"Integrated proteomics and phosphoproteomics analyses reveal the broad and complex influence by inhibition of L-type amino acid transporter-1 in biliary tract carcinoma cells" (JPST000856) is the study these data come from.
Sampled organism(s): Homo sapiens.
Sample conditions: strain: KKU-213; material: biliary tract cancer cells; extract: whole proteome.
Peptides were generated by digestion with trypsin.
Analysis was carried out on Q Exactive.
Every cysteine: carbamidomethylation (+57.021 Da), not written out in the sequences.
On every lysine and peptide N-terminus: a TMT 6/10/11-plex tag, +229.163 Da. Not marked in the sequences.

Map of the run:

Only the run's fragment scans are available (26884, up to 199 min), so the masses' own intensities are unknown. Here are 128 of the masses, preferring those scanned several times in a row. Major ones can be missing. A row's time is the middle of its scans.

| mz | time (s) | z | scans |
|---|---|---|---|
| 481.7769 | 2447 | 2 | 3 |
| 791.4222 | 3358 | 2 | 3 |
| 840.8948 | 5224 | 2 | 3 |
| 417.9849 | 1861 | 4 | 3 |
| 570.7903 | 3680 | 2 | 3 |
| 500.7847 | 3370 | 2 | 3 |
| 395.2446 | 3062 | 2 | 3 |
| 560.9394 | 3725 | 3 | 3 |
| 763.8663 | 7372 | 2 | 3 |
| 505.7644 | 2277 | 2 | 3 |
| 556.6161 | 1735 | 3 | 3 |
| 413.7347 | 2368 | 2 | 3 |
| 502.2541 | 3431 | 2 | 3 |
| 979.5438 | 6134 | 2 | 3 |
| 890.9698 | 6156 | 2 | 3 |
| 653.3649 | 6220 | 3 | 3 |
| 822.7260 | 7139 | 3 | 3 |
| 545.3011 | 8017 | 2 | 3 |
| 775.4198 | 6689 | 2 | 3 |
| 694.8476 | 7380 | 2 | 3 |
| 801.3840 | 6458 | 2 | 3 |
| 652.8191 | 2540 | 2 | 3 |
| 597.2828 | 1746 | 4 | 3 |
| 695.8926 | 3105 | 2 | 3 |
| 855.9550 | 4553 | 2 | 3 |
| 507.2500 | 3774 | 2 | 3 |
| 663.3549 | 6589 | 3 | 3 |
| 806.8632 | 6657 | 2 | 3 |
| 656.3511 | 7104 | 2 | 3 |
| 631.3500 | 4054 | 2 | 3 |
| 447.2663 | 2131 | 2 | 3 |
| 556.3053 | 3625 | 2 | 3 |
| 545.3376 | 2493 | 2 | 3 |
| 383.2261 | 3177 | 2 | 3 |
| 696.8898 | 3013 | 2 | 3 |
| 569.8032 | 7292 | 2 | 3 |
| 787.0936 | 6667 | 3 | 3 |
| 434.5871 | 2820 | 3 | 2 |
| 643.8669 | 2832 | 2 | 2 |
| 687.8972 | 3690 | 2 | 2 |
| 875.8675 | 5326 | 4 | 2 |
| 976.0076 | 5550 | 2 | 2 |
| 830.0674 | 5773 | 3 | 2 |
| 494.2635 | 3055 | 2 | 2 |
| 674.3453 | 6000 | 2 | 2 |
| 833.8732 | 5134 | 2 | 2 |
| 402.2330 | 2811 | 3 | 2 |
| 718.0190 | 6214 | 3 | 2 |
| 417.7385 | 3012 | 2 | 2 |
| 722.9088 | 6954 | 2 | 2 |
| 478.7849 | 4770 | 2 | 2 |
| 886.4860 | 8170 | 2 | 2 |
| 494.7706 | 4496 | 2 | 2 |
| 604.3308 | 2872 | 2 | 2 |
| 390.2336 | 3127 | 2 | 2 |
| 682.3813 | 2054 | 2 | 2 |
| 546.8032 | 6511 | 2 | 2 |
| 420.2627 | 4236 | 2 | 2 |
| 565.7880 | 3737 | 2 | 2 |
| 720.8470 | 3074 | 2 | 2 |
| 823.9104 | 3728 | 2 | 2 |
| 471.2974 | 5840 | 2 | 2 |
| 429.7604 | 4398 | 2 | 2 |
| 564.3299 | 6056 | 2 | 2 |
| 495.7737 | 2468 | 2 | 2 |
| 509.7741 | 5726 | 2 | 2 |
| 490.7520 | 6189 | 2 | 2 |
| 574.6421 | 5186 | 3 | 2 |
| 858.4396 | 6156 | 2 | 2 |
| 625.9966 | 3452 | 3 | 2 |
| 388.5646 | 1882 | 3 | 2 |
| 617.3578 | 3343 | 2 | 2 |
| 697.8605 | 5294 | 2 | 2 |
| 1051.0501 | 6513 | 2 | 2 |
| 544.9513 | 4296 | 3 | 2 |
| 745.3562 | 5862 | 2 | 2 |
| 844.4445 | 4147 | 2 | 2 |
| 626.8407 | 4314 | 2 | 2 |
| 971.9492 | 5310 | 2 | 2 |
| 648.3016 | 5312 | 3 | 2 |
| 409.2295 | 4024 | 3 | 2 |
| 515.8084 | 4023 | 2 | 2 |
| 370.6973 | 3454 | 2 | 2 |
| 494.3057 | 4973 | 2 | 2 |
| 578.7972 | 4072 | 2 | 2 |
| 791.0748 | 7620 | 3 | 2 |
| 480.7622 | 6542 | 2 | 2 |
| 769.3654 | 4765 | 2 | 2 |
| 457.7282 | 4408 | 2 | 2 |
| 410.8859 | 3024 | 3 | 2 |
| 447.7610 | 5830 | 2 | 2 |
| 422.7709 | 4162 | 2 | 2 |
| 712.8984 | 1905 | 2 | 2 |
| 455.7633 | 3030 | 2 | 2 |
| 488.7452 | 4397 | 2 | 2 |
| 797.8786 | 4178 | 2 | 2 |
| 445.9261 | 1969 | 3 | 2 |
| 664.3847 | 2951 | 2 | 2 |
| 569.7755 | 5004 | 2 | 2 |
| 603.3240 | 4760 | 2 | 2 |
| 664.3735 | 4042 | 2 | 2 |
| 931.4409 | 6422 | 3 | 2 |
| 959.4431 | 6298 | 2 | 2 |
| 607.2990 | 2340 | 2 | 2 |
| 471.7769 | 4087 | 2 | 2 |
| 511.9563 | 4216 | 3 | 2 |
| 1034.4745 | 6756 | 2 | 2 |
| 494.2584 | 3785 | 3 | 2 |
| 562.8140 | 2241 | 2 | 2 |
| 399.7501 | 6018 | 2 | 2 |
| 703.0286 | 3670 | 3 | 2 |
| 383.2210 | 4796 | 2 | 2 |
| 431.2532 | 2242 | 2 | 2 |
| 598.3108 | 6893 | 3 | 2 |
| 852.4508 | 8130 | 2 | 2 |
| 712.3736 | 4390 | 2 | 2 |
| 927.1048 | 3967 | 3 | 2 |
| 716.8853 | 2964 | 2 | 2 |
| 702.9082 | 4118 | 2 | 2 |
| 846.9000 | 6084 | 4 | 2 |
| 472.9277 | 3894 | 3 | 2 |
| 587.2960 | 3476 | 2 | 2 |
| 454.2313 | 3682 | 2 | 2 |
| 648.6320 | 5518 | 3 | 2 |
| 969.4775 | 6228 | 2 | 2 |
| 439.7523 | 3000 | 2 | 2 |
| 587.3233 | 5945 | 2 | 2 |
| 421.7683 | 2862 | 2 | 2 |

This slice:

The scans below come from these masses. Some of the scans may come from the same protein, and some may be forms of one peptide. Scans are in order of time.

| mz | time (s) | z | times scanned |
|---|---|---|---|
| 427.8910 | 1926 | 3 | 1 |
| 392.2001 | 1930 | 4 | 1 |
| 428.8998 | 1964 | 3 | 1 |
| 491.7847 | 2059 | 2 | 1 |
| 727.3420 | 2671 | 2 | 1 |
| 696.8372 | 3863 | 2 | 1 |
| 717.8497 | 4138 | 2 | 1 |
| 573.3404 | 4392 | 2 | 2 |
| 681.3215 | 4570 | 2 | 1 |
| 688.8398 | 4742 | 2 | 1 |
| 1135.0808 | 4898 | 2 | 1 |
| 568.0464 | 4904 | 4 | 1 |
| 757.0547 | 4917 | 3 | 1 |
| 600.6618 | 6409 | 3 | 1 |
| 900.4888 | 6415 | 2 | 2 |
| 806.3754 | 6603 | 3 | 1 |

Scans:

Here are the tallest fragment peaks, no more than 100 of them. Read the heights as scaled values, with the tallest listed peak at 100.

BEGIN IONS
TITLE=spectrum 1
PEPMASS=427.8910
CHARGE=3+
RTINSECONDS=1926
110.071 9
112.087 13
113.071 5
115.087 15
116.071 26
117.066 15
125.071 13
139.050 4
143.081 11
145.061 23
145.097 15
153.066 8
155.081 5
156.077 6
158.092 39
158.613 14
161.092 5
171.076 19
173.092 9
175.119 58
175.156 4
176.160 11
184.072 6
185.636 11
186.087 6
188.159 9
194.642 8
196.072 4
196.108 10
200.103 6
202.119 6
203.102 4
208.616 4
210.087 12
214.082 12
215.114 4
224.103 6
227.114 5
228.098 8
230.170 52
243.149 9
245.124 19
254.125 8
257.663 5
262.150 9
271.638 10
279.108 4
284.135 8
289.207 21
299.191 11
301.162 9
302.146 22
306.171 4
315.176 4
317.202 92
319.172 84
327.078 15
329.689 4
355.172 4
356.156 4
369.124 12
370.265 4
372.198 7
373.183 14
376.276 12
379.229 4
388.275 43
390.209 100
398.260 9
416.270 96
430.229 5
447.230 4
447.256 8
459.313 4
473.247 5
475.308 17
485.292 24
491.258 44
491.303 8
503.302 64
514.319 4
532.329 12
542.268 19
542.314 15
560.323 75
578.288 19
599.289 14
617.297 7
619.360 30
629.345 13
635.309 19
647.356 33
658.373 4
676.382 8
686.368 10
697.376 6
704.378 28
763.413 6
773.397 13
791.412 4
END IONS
Candidate: SVSGSGSTAGSR (firm, 99%)
Interpreted peaks: 112.087 imm. R-NH3, 117.066 int SG-CO, 145.061 int SG, 145.097 int TA-CO, 155.081 int TA-H2O, 158.092 y1-NH3, 173.092 int TA, 175.119 y1, 230.170 cleaved tag, 245.124 y2-NH3, 262.150 y2, 289.207 a1, 301.162 y3-H2O, 302.146 y3-NH3, 317.202 b1, 319.172 y3, 372.198 y4-H2O, 373.183 y4-NH3, 388.275 a2, 390.209 y4, 398.260 b2-H2O, 416.270 b2, 473.247 y5-H2O, 475.308 a3, 485.292 b3-H2O, 491.258 y5, 503.302 b3, 532.329 a4, 542.314 b4-H2O, 560.323 b4, 578.288 y6, 617.297 y7-H2O, 619.360 a5, 629.345 b5-H2O, 635.309 y7, 647.356 b5, 676.382 a6, 686.368 b6-H2O, 704.378 b6, 763.413 a7, 773.397 b7-H2O, 791.412 b7

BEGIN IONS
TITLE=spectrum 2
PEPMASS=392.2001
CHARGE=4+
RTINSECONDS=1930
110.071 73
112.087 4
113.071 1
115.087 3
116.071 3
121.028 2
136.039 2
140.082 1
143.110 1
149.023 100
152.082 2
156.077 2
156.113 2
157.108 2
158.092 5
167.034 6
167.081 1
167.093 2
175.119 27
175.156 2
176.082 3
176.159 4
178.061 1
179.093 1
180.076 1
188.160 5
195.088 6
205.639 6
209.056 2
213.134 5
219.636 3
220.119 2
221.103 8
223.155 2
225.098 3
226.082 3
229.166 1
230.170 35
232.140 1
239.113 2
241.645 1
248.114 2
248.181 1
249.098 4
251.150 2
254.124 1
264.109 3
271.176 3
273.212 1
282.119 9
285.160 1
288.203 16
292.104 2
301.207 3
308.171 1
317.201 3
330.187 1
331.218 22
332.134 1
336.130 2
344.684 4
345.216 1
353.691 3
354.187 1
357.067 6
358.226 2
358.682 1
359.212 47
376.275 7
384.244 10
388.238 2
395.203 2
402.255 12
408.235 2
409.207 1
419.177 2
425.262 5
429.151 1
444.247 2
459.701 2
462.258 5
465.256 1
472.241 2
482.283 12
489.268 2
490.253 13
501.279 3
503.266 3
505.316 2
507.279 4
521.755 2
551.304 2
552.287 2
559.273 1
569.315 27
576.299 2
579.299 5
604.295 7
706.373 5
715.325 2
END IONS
Candidate: EMNQQHSGHIR (firm, 99%)
Interpreted peaks: 110.071 imm. H, 112.087 imm. R-NH3, 157.108 y1-H2O, 158.092 y1-NH3, 167.093 int GH-CO, 175.119 y1, 195.088 int GH, 213.134 y3(2+), 223.155 int HI-CO, 225.098 int HS, 230.170 cleaved tag, 241.645 y4(2+), 251.150 int HI, 264.109 int HSG-H2O, 271.176 y2-NH3, 282.119 int HSG, 285.160 y5(2+), 288.203 y2, 308.171 int GHI, 331.218 a1, 344.684 y6-H2O(2+), 353.691 y6(2+), 359.212 b1, 395.203 int SGHI, 408.235 y3-NH3, 409.207 y7-NH3(2+), 419.177 int HSGH, 425.262 y3, 462.258 a2, 465.256 y4-NH3, 472.241 b2-H2O, 482.283 y4, 490.253 b2, 551.304 y5-H2O, 552.287 y5-NH3, 569.315 y5, 576.299 a3, 604.295 b3, 706.373 y6, 715.325 b4-NH3

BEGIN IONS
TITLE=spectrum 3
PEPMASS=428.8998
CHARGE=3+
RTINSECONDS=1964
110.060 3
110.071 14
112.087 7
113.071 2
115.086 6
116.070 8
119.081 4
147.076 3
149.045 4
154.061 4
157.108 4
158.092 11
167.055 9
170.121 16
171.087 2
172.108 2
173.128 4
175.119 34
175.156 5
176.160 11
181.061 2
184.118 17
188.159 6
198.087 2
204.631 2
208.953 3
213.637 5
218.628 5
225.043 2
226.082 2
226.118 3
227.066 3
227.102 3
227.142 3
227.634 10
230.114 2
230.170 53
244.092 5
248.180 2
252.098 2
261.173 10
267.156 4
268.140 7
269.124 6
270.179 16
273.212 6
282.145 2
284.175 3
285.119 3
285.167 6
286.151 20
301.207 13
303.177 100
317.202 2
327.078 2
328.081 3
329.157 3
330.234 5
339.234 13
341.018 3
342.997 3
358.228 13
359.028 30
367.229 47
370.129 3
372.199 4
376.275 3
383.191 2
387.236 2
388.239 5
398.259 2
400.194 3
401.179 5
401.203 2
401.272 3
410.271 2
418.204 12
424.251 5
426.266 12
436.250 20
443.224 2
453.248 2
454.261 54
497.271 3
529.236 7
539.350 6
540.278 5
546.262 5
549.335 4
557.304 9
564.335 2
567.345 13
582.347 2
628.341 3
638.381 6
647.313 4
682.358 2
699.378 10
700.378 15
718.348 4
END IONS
Candidate: HSLATQN(deam)QR (firm, 99%)
Interpreted peaks: 110.071 imm. H, 112.087 imm. R-NH3, 157.108 y1-H2O, 158.092 y1-NH3, 175.119 y1, 184.118 b1(2+), 218.628 b2-H2O(2+), 227.634 b2(2+), 230.114 int TQ, 230.170 cleaved tag, 244.092 int QN(deam), 284.175 b3(2+), 285.167 y2-H2O, 286.151 y2-NH3, 303.177 y2, 339.234 a1, 367.229 b1, 400.194 y3-H2O, 401.179 y3-NH3, 418.204 y3, 426.266 a2, 436.250 b2-H2O, 454.261 b2, 529.236 y4-NH3, 539.350 a3, 546.262 y4, 549.335 b3-H2O, 567.345 b3, 638.381 b4, 647.313 y5, 718.348 y6

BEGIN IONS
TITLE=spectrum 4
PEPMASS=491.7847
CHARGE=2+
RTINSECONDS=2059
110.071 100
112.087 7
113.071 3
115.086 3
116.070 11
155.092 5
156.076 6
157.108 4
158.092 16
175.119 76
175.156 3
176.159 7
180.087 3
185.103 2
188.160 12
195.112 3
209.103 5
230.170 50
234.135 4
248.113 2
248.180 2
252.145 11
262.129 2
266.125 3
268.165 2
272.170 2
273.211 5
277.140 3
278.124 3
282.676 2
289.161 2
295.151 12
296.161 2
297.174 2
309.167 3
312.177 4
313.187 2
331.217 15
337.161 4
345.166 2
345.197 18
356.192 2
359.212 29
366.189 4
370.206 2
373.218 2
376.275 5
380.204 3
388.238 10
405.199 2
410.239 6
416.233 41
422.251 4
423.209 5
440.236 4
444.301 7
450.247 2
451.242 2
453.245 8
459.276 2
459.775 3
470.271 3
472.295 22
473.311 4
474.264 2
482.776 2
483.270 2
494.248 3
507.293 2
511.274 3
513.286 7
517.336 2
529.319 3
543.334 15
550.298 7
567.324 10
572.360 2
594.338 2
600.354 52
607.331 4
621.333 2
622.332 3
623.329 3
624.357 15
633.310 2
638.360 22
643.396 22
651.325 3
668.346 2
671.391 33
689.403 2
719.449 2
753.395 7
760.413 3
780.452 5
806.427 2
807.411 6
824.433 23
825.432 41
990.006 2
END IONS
Candidate: ELAGAHR (firm, 99%)
Interpreted peaks: 110.071 imm. H, 112.087 imm. R-NH3, 157.108 y1-H2O, 158.092 y1-NH3, 175.119 y1, 209.103 int AH, 230.170 cleaved tag, 266.125 int GAH, 295.151 y2-NH3, 312.177 y2, 313.187 int LAGA, 331.217 a1, 337.161 int AGAH, 359.212 b1, 366.189 y3-NH3, 423.209 y4-NH3, 440.236 y4, 444.301 a2, 472.295 b2, 482.776 precursor-H2O(2+), 483.270 precursor-NH3(2+), 494.248 y5-NH3, 511.274 y5, 543.334 b3, 572.360 a4, 600.354 b4, 607.331 y6-NH3, 624.357 y6, 643.396 a5, 671.391 b5

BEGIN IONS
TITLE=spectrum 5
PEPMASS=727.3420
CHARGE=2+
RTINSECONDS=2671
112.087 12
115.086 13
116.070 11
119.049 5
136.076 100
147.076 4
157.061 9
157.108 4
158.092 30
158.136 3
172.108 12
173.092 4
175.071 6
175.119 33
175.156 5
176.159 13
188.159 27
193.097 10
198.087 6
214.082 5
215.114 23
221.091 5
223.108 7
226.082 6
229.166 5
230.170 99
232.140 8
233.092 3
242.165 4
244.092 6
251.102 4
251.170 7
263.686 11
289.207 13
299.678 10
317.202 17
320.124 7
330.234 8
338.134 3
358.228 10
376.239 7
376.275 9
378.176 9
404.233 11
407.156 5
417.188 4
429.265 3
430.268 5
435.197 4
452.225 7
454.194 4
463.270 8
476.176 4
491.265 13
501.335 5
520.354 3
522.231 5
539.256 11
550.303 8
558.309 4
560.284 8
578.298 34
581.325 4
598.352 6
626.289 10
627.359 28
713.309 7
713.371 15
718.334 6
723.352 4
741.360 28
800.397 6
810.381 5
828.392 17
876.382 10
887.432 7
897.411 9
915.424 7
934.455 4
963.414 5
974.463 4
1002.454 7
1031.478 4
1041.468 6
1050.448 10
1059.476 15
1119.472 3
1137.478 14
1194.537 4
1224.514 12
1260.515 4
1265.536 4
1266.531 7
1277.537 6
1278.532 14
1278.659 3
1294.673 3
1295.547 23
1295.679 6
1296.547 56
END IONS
Candidate: SSSSYSSSGYGR (firm, 99%)
Interpreted peaks: 112.087 imm. R-NH3, 136.076 imm. Y, 147.076 int SS-CO, 157.061 int SS-H2O, 157.108 y1-H2O, 158.092 y1-NH3, 175.071 int SS, 175.119 y1, 193.097 int GY-CO, 215.114 y2-NH3, 221.091 int GY, 223.108 int SY-CO, 230.170 cleaved tag, 232.140 y2, 233.092 int SY-H2O, 251.102 int SY, 289.207 a1, 317.202 b1, 320.124 int SSY-H2O, 338.134 int SSY, 376.239 a2, 378.176 y3-NH3, 404.233 b2, 435.197 y4-NH3, 452.225 y4, 463.270 a3, 491.265 b3, 522.231 y5-NH3, 539.256 y5, 550.303 a4, 560.284 b4-H2O, 578.298 b4, 626.289 y6, 718.334 precursor-H2O(2+), 723.352 b5-H2O, 741.360 b5, 800.397 a6, 810.381 b6-H2O, 828.392 b6, 876.382 y8, 887.432 a7, 897.411 b7-H2O, 915.424 b7, 963.414 y9, 974.463 a8, 1002.454 b8, 1031.478 a9, 1041.468 b9-H2O, 1050.448 y10, 1059.476 b9, 1119.472 y11-H2O, 1137.478 y11

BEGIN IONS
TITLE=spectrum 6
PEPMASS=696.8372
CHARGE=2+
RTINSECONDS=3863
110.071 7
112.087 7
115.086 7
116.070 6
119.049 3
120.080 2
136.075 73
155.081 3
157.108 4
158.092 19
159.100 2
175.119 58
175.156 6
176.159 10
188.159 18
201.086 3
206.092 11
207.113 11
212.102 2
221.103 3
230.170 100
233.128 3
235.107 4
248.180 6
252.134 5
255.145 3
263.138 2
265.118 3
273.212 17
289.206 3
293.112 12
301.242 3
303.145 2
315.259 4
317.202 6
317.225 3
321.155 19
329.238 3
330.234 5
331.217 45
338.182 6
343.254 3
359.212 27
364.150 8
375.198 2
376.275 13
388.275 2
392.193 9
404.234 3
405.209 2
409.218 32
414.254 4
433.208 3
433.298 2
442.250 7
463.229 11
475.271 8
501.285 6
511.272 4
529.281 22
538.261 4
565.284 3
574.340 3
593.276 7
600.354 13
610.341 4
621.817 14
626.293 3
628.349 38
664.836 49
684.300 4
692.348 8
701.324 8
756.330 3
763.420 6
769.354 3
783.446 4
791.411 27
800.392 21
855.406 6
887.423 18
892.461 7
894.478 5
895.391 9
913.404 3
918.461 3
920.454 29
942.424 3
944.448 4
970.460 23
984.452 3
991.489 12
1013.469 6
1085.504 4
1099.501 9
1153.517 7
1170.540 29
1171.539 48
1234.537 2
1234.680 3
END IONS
Candidate: EM(ox)SVYEAYR (firm, 99%)
Interpreted peaks: 112.087 imm. R-NH3, 136.075 imm. Y, 157.108 y1-H2O, 158.092 y1-NH3, 175.119 y1, 230.170 cleaved tag, 321.155 y2-NH3, 331.217 a1, 338.182 y2, 359.212 b1, 364.150 int YEA, 392.193 y3-NH3, 409.218 y3, 442.250 b2-CH4SO, 529.281 b3-CH4SO, 538.261 y4, 565.284 a3, 593.276 b3, 628.349 b4-CH4SO, 664.836 precursor-CH4SO(2+), 684.300 y5-NH3, 692.348 b4, 701.324 y5, 791.411 b5-CH4SO, 800.392 y6, 855.406 b5, 887.423 y7, 920.454 b6-CH4SO, 970.460 y8-CH4SO, 984.452 b6, 991.489 b7-CH4SO

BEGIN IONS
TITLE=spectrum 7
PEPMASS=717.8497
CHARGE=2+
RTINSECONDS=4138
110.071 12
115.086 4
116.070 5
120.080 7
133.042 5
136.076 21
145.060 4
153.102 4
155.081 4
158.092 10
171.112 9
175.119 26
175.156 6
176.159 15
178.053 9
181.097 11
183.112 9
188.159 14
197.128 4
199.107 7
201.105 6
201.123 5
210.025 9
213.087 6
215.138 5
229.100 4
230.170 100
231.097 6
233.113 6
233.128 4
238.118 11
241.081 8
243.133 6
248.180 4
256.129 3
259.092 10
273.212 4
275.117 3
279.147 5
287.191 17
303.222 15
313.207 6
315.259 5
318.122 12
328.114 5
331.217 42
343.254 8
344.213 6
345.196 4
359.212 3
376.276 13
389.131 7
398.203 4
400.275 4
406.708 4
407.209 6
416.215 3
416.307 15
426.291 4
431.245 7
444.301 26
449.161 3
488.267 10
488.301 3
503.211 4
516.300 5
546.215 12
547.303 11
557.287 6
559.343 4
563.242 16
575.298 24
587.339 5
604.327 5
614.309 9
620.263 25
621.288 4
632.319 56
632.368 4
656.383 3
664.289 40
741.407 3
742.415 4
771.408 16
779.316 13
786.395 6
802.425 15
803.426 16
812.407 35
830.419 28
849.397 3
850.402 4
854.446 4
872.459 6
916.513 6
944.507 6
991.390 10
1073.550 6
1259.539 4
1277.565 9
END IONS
Candidate: TIPDDTPMCR (firm, 99%)
Interpreted peaks: 133.042 imm. C(cam), 158.092 y1-NH3, 175.119 y1, 230.170 cleaved tag, 303.222 a1, 318.122 y2-NH3, 328.114 int PDD, 331.217 b1, 389.131 int PMC, 416.307 a2, 426.291 b2-H2O, 444.301 b2, 449.161 y3-NH3, 546.215 y4-NH3, 563.242 y4, 656.383 b4, 664.289 y5, 771.408 b5, 779.316 y6, 854.446 b6-H2O, 872.459 b6, 991.390 y8

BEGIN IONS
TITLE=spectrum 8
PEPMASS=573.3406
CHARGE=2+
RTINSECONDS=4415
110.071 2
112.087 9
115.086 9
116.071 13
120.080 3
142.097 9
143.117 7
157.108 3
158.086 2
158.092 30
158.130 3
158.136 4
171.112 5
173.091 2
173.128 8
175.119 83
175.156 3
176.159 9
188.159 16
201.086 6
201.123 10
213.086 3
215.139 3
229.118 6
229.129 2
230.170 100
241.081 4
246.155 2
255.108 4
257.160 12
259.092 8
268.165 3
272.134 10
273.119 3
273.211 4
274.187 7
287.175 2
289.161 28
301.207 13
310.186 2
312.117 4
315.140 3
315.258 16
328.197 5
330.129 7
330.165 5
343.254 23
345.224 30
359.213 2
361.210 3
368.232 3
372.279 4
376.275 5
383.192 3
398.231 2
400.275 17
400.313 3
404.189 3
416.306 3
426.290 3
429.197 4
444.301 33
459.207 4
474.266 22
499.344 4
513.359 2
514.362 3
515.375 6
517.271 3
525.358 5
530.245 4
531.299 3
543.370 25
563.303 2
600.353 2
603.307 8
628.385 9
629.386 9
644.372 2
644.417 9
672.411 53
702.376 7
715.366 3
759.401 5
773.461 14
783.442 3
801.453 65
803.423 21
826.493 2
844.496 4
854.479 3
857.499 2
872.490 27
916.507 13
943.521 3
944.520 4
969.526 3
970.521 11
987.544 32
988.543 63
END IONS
Candidate: LTVEEAVR (firm, 99%)
Interpreted peaks: 112.087 imm. R-NH3, 143.117 int AV-CO, 157.108 y1-H2O, 158.092 y1-NH3, 171.112 int AV, 173.091 int EA-CO, 173.128 int TV-CO, 175.119 y1, 201.086 int EA, 201.123 int TV, 229.118 int VE, 230.170 cleaved tag, 241.081 int EE-H2O, 257.160 y2-NH3, 259.092 int EE, 274.187 y2, 312.117 int EEA-H2O, 315.258 a1, 328.197 y3-NH3, 330.129 int EEA, 330.165 int TVE, 343.254 b1, 345.224 y3, 416.306 a2, 426.290 b2-H2O, 429.197 int VEEA, 444.301 b2, 459.207 int TVEE, 474.266 y4, 515.375 a3, 525.358 b3-H2O, 543.370 b3, 603.307 y5, 644.417 a4, 672.411 b4, 702.376 y6, 773.461 a5, 783.442 b5-H2O, 801.453 b5, 803.423 y7, 844.496 a6, 854.479 b6-H2O, 872.490 b6

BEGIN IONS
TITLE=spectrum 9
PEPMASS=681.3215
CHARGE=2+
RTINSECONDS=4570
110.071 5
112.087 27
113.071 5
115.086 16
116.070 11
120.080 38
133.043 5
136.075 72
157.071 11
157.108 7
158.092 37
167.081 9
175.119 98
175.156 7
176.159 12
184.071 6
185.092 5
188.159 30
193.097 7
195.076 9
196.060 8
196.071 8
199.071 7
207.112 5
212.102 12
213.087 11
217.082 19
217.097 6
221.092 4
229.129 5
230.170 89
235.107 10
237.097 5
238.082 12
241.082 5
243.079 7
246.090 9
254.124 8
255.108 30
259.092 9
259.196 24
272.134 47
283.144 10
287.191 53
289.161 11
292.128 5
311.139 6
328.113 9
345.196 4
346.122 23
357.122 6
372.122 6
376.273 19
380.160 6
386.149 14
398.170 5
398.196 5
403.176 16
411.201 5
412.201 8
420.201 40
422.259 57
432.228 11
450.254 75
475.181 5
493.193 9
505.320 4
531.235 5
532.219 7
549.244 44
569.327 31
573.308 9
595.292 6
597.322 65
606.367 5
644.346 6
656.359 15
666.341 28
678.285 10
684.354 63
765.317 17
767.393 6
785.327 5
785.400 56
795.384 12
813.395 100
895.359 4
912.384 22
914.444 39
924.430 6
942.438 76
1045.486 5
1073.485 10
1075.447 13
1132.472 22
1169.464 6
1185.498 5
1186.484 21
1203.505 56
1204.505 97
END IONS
Candidate: GYFSEEMNR (firm, 99%)
Interpreted peaks: 112.087 imm. R-NH3, 120.080 imm. F, 136.075 imm. Y, 157.108 y1-H2O, 158.092 y1-NH3, 175.119 y1, 199.071 int SE-H2O, 207.112 int FS-CO, 217.082 int SE, 217.097 int FS-H2O, 230.170 cleaved tag, 235.107 int FS, 241.082 int EE-H2O, 246.090 int MN, 259.092 int EE, 259.196 a1, 272.134 y2-NH3, 283.144 int YF-CO, 287.191 b1, 289.161 y2, 311.139 int YF, 328.113 int SEE-H2O, 346.122 int SEE, 380.160 int YFS-H2O, 398.170 int YFS, 403.176 y3-NH3, 420.201 y3, 422.259 a2, 450.254 b2, 493.193 int FSEE, 531.235 y4-H2O, 532.219 y4-NH3, 549.244 y4, 569.327 a3, 597.322 b3, 656.359 a4, 666.341 b4-H2O, 678.285 y5, 684.354 b4, 765.317 y6, 785.400 a5, 795.384 b5-H2O, 813.395 b5, 895.359 y7-NH3, 912.384 y7, 914.444 a6, 924.430 b6-H2O, 942.438 b6, 1045.486 a7, 1073.485 b7, 1075.447 y8

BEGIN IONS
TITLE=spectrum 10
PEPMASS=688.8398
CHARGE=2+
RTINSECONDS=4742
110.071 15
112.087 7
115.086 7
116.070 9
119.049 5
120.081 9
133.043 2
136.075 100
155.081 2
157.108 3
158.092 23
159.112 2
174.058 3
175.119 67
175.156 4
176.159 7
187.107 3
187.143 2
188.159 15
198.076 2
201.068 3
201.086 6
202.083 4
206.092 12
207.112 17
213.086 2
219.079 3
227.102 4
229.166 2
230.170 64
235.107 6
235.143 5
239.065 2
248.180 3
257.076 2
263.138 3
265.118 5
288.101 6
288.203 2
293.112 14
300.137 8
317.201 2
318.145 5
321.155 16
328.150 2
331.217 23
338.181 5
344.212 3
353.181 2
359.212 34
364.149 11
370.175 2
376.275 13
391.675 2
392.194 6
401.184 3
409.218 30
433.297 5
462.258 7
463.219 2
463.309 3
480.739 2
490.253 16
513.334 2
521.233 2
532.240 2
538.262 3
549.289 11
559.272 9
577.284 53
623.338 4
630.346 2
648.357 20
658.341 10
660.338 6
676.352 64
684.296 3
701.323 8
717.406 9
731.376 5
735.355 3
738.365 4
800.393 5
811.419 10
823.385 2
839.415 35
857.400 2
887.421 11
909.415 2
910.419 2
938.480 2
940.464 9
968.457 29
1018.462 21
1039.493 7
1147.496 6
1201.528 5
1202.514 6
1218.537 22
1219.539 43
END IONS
Relative to scan 6, this peptide measures about 15.99 Da lighter. Shared peaks include that scan's b1, y1, y2, y3, y4, y5, y6 and y7. Moved by the same mass: that scan's b3 to 577.284, b4 to 676.352, b5 to 839.415, b6 to 968.457.
Candidate: EMSVYEAYR (firm, 99%)
Interpreted peaks: 112.087 imm. R-NH3, 136.075 imm. Y, 157.108 y1-H2O, 158.092 y1-NH3, 159.112 int SV-CO, 175.119 y1, 187.107 int SV, 201.068 int MS-H2O, 201.086 int EA, 207.112 int AY-CO, 219.079 int MS, 230.170 cleaved tag, 235.107 int AY, 235.143 int VY-CO, 263.138 int VY, 265.118 int YE-CO, 293.112 int YE, 300.137 int MSV-H2O, 318.145 int MSV, 321.155 y2-NH3, 331.217 a1, 338.181 y2, 359.212 b1, 364.149 int YEA, 392.194 y3-NH3, 409.218 y3, 462.258 a2, 463.219 int VYEA, 490.253 b2, 521.233 y4-NH3, 538.262 y4, 549.289 a3, 559.272 b3-H2O, 577.284 b3, 648.357 a4, 658.341 b4-H2O, 676.352 b4, 684.296 y5-NH3, 701.323 y5, 800.393 y6, 811.419 a5, 839.415 b5, 887.421 y7, 940.464 a6, 968.457 b6, 1018.462 y8, 1039.493 b7

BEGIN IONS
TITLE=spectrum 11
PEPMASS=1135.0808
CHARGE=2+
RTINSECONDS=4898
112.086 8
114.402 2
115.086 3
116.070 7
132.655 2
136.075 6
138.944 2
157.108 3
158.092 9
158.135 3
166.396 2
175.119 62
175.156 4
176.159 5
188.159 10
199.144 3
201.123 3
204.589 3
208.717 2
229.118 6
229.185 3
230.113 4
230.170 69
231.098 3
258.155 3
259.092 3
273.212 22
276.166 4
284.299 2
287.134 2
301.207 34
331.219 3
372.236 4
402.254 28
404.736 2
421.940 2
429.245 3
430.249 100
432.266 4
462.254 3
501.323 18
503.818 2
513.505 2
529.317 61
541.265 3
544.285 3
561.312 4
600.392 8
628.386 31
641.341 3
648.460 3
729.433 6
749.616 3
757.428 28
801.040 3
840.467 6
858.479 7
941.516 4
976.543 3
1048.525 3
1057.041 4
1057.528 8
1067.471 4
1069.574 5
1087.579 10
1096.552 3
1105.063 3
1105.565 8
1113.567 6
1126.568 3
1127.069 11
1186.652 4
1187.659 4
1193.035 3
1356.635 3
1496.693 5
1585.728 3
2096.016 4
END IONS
Candidate: AEVVETTQVYTEEETRR (firm, 99%)
Interpreted peaks: 112.086 imm. R-NH3, 136.075 imm. Y, 157.108 y1-H2O, 158.092 y1-NH3, 175.119 y1, 199.144 int VV, 201.123 int EV-CO, 229.118 int EV, 230.113 int TQ, 230.170 cleaved tag, 231.098 int ET, 258.155 int TR, 259.092 int EE, 273.212 a1, 301.207 b1, 331.219 y2, 402.254 a2, 430.249 b2, 432.266 y3, 501.323 a3, 529.317 b3, 544.285 y4-NH3, 561.312 y4, 600.392 a4, 628.386 b4, 729.433 a5, 757.428 b5, 840.467 b6-H2O, 858.479 b6, 941.516 b7-H2O, 1069.574 b8-H2O, 1087.579 b8, 1126.568 precursor-NH3(2+), 1186.652 b9, 1187.659 b9+i

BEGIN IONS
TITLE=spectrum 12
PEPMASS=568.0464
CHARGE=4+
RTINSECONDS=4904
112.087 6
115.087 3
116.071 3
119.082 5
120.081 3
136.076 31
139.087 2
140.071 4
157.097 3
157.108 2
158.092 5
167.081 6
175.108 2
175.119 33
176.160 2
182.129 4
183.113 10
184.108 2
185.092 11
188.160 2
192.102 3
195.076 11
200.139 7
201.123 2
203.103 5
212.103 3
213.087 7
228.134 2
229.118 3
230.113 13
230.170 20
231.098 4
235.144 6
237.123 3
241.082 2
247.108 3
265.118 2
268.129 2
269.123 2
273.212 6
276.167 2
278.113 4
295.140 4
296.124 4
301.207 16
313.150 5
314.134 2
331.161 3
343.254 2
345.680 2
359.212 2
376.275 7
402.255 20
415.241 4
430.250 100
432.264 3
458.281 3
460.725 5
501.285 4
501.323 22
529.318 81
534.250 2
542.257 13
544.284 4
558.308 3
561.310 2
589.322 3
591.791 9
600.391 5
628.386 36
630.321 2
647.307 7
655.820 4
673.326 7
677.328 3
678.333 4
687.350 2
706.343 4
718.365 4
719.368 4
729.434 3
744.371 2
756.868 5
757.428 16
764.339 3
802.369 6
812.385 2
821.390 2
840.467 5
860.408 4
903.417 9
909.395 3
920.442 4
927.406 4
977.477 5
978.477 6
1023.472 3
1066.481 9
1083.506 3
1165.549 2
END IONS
Same neutral mass as scan 11, in a different charge state and at about the same time. Recurring here: that scan's b1, b2, b3, b4, b5, y1, y3 and y4.
Candidate: AEVVETTQVYTEEETRR (good, 90%)
Interpreted peaks: 112.087 imm. R-NH3, 136.076 imm. Y, 157.108 y1-H2O, 158.092 y1-NH3, 175.108 int TT-CO, 175.119 y1, 185.092 int TT-H2O, 200.139 int QV-CO, 201.123 int EV-CO, 203.103 int TT, 212.103 int TQ-H2O, 213.087 int ET-H2O, 228.134 int QV, 229.118 int EV, 230.113 int TQ, 230.170 cleaved tag, 231.098 int ET, 237.123 int YT-CO, 247.108 int YT-H2O, 265.118 int YT, 273.212 a1, 301.207 b1, 313.150 int TTQ-H2O, 331.161 int TTQ, 345.680 y5(2+), 402.255 a2, 415.241 y3-NH3, 430.250 b2, 432.264 y3, 460.725 y7(2+), 501.323 a3, 529.318 b3, 542.257 y8(2+), 544.284 y4-NH3, 561.310 y4, 591.791 y9(2+), 600.391 a4, 628.386 b4, 647.307 y10-NH3(2+), 655.820 y10(2+), 673.326 y5-NH3, 706.343 y11(2+), 729.434 a5, 756.868 y12(2+), 757.428 b5, 802.369 y6-NH3, 812.385 y13-H2O(2+), 821.390 y13(2+), 840.467 b6-H2O, 903.417 y7-NH3, 920.442 y7, 1066.481 y8-NH3, 1083.506 y8, 1165.549 y9-NH3

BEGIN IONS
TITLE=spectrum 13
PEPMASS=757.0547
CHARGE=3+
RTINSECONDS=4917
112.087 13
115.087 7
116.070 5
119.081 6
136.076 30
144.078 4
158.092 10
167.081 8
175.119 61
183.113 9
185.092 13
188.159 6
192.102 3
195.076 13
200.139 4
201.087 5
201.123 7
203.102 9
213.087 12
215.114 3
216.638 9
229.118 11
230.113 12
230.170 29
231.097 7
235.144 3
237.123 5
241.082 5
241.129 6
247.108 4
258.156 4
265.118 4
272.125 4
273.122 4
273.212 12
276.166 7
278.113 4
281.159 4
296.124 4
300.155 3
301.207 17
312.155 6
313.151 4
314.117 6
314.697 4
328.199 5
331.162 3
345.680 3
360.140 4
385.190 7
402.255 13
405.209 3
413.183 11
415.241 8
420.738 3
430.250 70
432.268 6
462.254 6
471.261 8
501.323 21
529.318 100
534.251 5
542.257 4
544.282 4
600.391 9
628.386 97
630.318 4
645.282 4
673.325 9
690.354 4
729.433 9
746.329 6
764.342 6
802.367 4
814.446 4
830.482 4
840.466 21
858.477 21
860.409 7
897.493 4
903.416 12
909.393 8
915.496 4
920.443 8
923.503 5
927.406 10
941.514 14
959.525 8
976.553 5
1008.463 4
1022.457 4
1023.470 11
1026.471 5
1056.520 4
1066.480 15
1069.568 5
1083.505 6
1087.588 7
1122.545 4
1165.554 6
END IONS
The same neutral mass as scan 11, at another charge and at about the same time. Shared peaks include that scan's b1, b2, b3, b4, b6, b8, y1 and y3.
Candidate: AEVVETTQVYTEEETRR (firm, 99%)
Interpreted peaks: 112.087 imm. R-NH3, 136.076 imm. Y, 158.092 y1-NH3, 175.119 y1, 185.092 int TT-H2O, 201.123 int EV-CO, 203.102 int TT, 213.087 int ET-H2O, 216.638 y3(2+), 229.118 int EV, 230.113 int TQ, 230.170 cleaved tag, 231.097 int ET, 237.123 int YT-CO, 247.108 int YT-H2O, 258.156 int TR, 265.118 int YT, 273.212 a1, 281.159 y4(2+), 301.207 b1, 313.151 int TTQ-H2O, 331.162 int TTQ, 345.680 y5(2+), 360.140 int TEE, 402.255 a2, 415.241 y3-NH3, 430.250 b2, 432.268 y3, 501.323 a3, 529.318 b3, 542.257 y8(2+), 544.282 y4-NH3, 600.391 a4, 628.386 b4, 673.325 y5-NH3, 690.354 y5, 802.367 y6-NH3, 830.482 a6, 840.466 b6-H2O, 858.477 b6, 903.416 y7-NH3, 920.443 y7, 941.514 b7-H2O, 959.525 b7, 1066.480 y8-NH3, 1069.568 b8-H2O, 1083.505 y8, 1087.588 b8, 1165.554 y9-NH3

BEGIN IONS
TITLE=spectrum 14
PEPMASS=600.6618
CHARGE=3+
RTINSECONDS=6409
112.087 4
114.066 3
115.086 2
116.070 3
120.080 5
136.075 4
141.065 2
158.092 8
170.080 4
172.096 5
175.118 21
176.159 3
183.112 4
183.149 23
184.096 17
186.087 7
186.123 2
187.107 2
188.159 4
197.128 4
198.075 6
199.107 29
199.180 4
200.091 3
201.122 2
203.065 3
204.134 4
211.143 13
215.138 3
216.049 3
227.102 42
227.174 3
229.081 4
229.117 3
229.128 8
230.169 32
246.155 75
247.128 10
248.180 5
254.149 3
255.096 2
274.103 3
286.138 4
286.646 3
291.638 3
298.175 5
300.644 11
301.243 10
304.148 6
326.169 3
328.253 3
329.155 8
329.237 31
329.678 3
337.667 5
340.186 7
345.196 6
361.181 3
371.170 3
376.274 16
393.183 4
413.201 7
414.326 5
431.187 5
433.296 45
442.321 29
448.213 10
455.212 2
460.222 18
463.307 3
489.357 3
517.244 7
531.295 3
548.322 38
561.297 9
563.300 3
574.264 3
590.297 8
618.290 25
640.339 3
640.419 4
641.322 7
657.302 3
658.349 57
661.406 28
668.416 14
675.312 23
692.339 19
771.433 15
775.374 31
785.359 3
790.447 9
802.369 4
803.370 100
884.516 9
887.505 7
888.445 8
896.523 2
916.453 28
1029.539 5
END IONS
Candidate: DDGTGQLLLPLSDAR (firm, 99%)
Interpreted peaks: 112.087 imm. R-NH3, 158.092 y1-NH3, 175.118 y1, 183.112 int LS-H2O, 183.149 int LP-CO, 186.087 int GQ, 199.180 int LL-CO, 201.122 int LS, 203.065 int SD, 211.143 int LP, 227.174 int LL, 229.128 y2-NH3, 230.169 cleaved tag, 246.155 y2, 274.103 int DGT, 298.175 int PLS, 329.678 y6(2+), 345.196 b1, 361.181 y3, 413.201 int PLSD, 431.187 y4-NH3, 448.213 y4, 460.222 b2, 517.244 b3, 561.297 y5, 590.297 a4, 618.290 b4, 640.339 y6-H2O, 641.322 y6-NH3, 657.302 b5-H2O, 658.349 y6, 675.312 b5, 771.433 y7, 775.374 a6, 785.359 b6-H2O, 803.370 b6, 884.516 y8, 916.453 b7, 1029.539 b8

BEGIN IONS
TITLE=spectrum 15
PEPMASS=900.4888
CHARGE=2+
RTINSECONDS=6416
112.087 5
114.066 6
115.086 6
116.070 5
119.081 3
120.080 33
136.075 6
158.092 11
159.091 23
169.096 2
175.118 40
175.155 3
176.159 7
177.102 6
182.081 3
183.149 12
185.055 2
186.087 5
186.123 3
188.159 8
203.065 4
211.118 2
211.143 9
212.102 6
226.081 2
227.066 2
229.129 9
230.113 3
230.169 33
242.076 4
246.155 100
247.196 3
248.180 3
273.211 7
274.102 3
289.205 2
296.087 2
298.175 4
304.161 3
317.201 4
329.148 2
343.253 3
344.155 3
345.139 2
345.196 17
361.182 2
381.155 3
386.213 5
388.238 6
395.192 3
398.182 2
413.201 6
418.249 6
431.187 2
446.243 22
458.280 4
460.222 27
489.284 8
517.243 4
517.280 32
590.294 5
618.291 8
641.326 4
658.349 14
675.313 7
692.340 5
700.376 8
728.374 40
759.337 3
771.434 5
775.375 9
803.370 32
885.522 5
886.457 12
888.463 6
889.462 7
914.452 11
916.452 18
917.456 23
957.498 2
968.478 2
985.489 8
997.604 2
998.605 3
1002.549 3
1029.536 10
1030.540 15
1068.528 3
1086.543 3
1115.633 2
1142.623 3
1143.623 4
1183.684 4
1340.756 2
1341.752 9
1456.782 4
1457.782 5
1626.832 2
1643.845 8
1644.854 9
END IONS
Same neutral mass as scan 14, at another charge and at about the same time. Shared peaks include that scan's b6, b7, b8, y1, y2, y3, y6 and y7.
Candidate: DDGTGQLLLPLSDAR (firm, 99%)
Interpreted peaks: 112.087 imm. R-NH3, 158.092 y1-NH3, 175.118 y1, 229.129 y2-NH3, 230.169 cleaved tag, 246.155 y2, 274.102 int DGT, 298.175 int PLS, 317.201 a1, 344.155 y3-NH3, 345.196 b1, 361.182 y3, 413.201 int PLSD, 431.187 y4-NH3, 460.222 b2, 517.243 b3, 590.294 a4, 618.291 b4, 641.326 y6-NH3, 658.349 y6, 675.313 b5, 771.434 y7, 775.375 a6, 803.370 b6, 888.463 a7, 889.462 a7+i, 916.452 b7, 997.604 y9, 1029.536 b8, 1142.623 b9, 1143.623 b9+i, 1340.756 y13

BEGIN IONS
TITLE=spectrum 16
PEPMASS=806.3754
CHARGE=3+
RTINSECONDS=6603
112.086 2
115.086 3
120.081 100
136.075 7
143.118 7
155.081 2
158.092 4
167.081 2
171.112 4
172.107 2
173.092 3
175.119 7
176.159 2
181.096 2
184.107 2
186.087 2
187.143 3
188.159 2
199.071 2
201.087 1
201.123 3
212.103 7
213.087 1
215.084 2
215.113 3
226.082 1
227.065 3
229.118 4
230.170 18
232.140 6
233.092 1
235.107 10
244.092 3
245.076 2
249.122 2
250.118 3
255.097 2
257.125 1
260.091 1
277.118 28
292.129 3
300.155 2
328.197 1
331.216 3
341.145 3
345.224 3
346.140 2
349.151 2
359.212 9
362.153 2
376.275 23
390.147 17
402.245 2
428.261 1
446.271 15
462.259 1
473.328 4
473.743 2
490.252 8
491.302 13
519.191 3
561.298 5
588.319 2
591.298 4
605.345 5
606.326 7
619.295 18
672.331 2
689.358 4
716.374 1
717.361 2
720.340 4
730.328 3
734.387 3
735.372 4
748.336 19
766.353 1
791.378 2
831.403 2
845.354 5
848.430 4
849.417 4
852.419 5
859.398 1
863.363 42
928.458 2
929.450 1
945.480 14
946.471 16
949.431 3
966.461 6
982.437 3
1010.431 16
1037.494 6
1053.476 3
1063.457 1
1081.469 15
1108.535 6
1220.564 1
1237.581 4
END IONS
Candidate: no reliable match

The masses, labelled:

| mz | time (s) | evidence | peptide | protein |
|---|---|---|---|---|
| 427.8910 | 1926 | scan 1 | SVSGSGSTAGSR | PLEC |
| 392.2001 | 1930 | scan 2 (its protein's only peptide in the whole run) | EMNQQHSGHIR | ERCC5 (rests on one peptide) |
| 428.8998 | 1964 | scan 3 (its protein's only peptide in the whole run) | HSLATQN(deam)QR | INTS14 (rests on one peptide) |
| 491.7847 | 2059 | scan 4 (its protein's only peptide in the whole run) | ELAGAHR | BCCIP (rests on one peptide) |
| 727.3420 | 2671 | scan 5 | SSSSYSSSGYGR | PLEC |
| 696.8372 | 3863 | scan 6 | EM(ox)SVYEAYR | PLEC |
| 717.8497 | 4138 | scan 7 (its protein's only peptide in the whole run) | TIPDDTPMCR | RICTOR (rests on one peptide) |
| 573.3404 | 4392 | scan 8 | LTVEEAVR | PLEC (or a close relative) |
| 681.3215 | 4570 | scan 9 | GYFSEEMNR | PLEC |
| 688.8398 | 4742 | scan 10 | EMSVYEAYR | PLEC |
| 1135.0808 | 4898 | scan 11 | AEVVETTQVYTEEETRR | PLEC |
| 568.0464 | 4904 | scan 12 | AEVVETTQVYTEEETRR | PLEC |
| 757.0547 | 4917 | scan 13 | AEVVETTQVYTEEETRR | PLEC |
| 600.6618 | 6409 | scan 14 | DDGTGQLLLPLSDAR | PLEC |
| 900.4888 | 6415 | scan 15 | DDGTGQLLLPLSDAR | PLEC |
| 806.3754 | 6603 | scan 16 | unknown | - |

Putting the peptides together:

- Scans 1, 5, 6, 8, 9, 10, 11, 12, 13, 14 and 15: 7 peptides of Plectin (PLEC, Q15149). These scans cover residues 3629-3637, 3686-3702, 4004-4018, 4122-4129, 4288-4296, 4616-4627 and 4655-4666 of its 4684 residues. 1 of the peptides could also come from a close relative.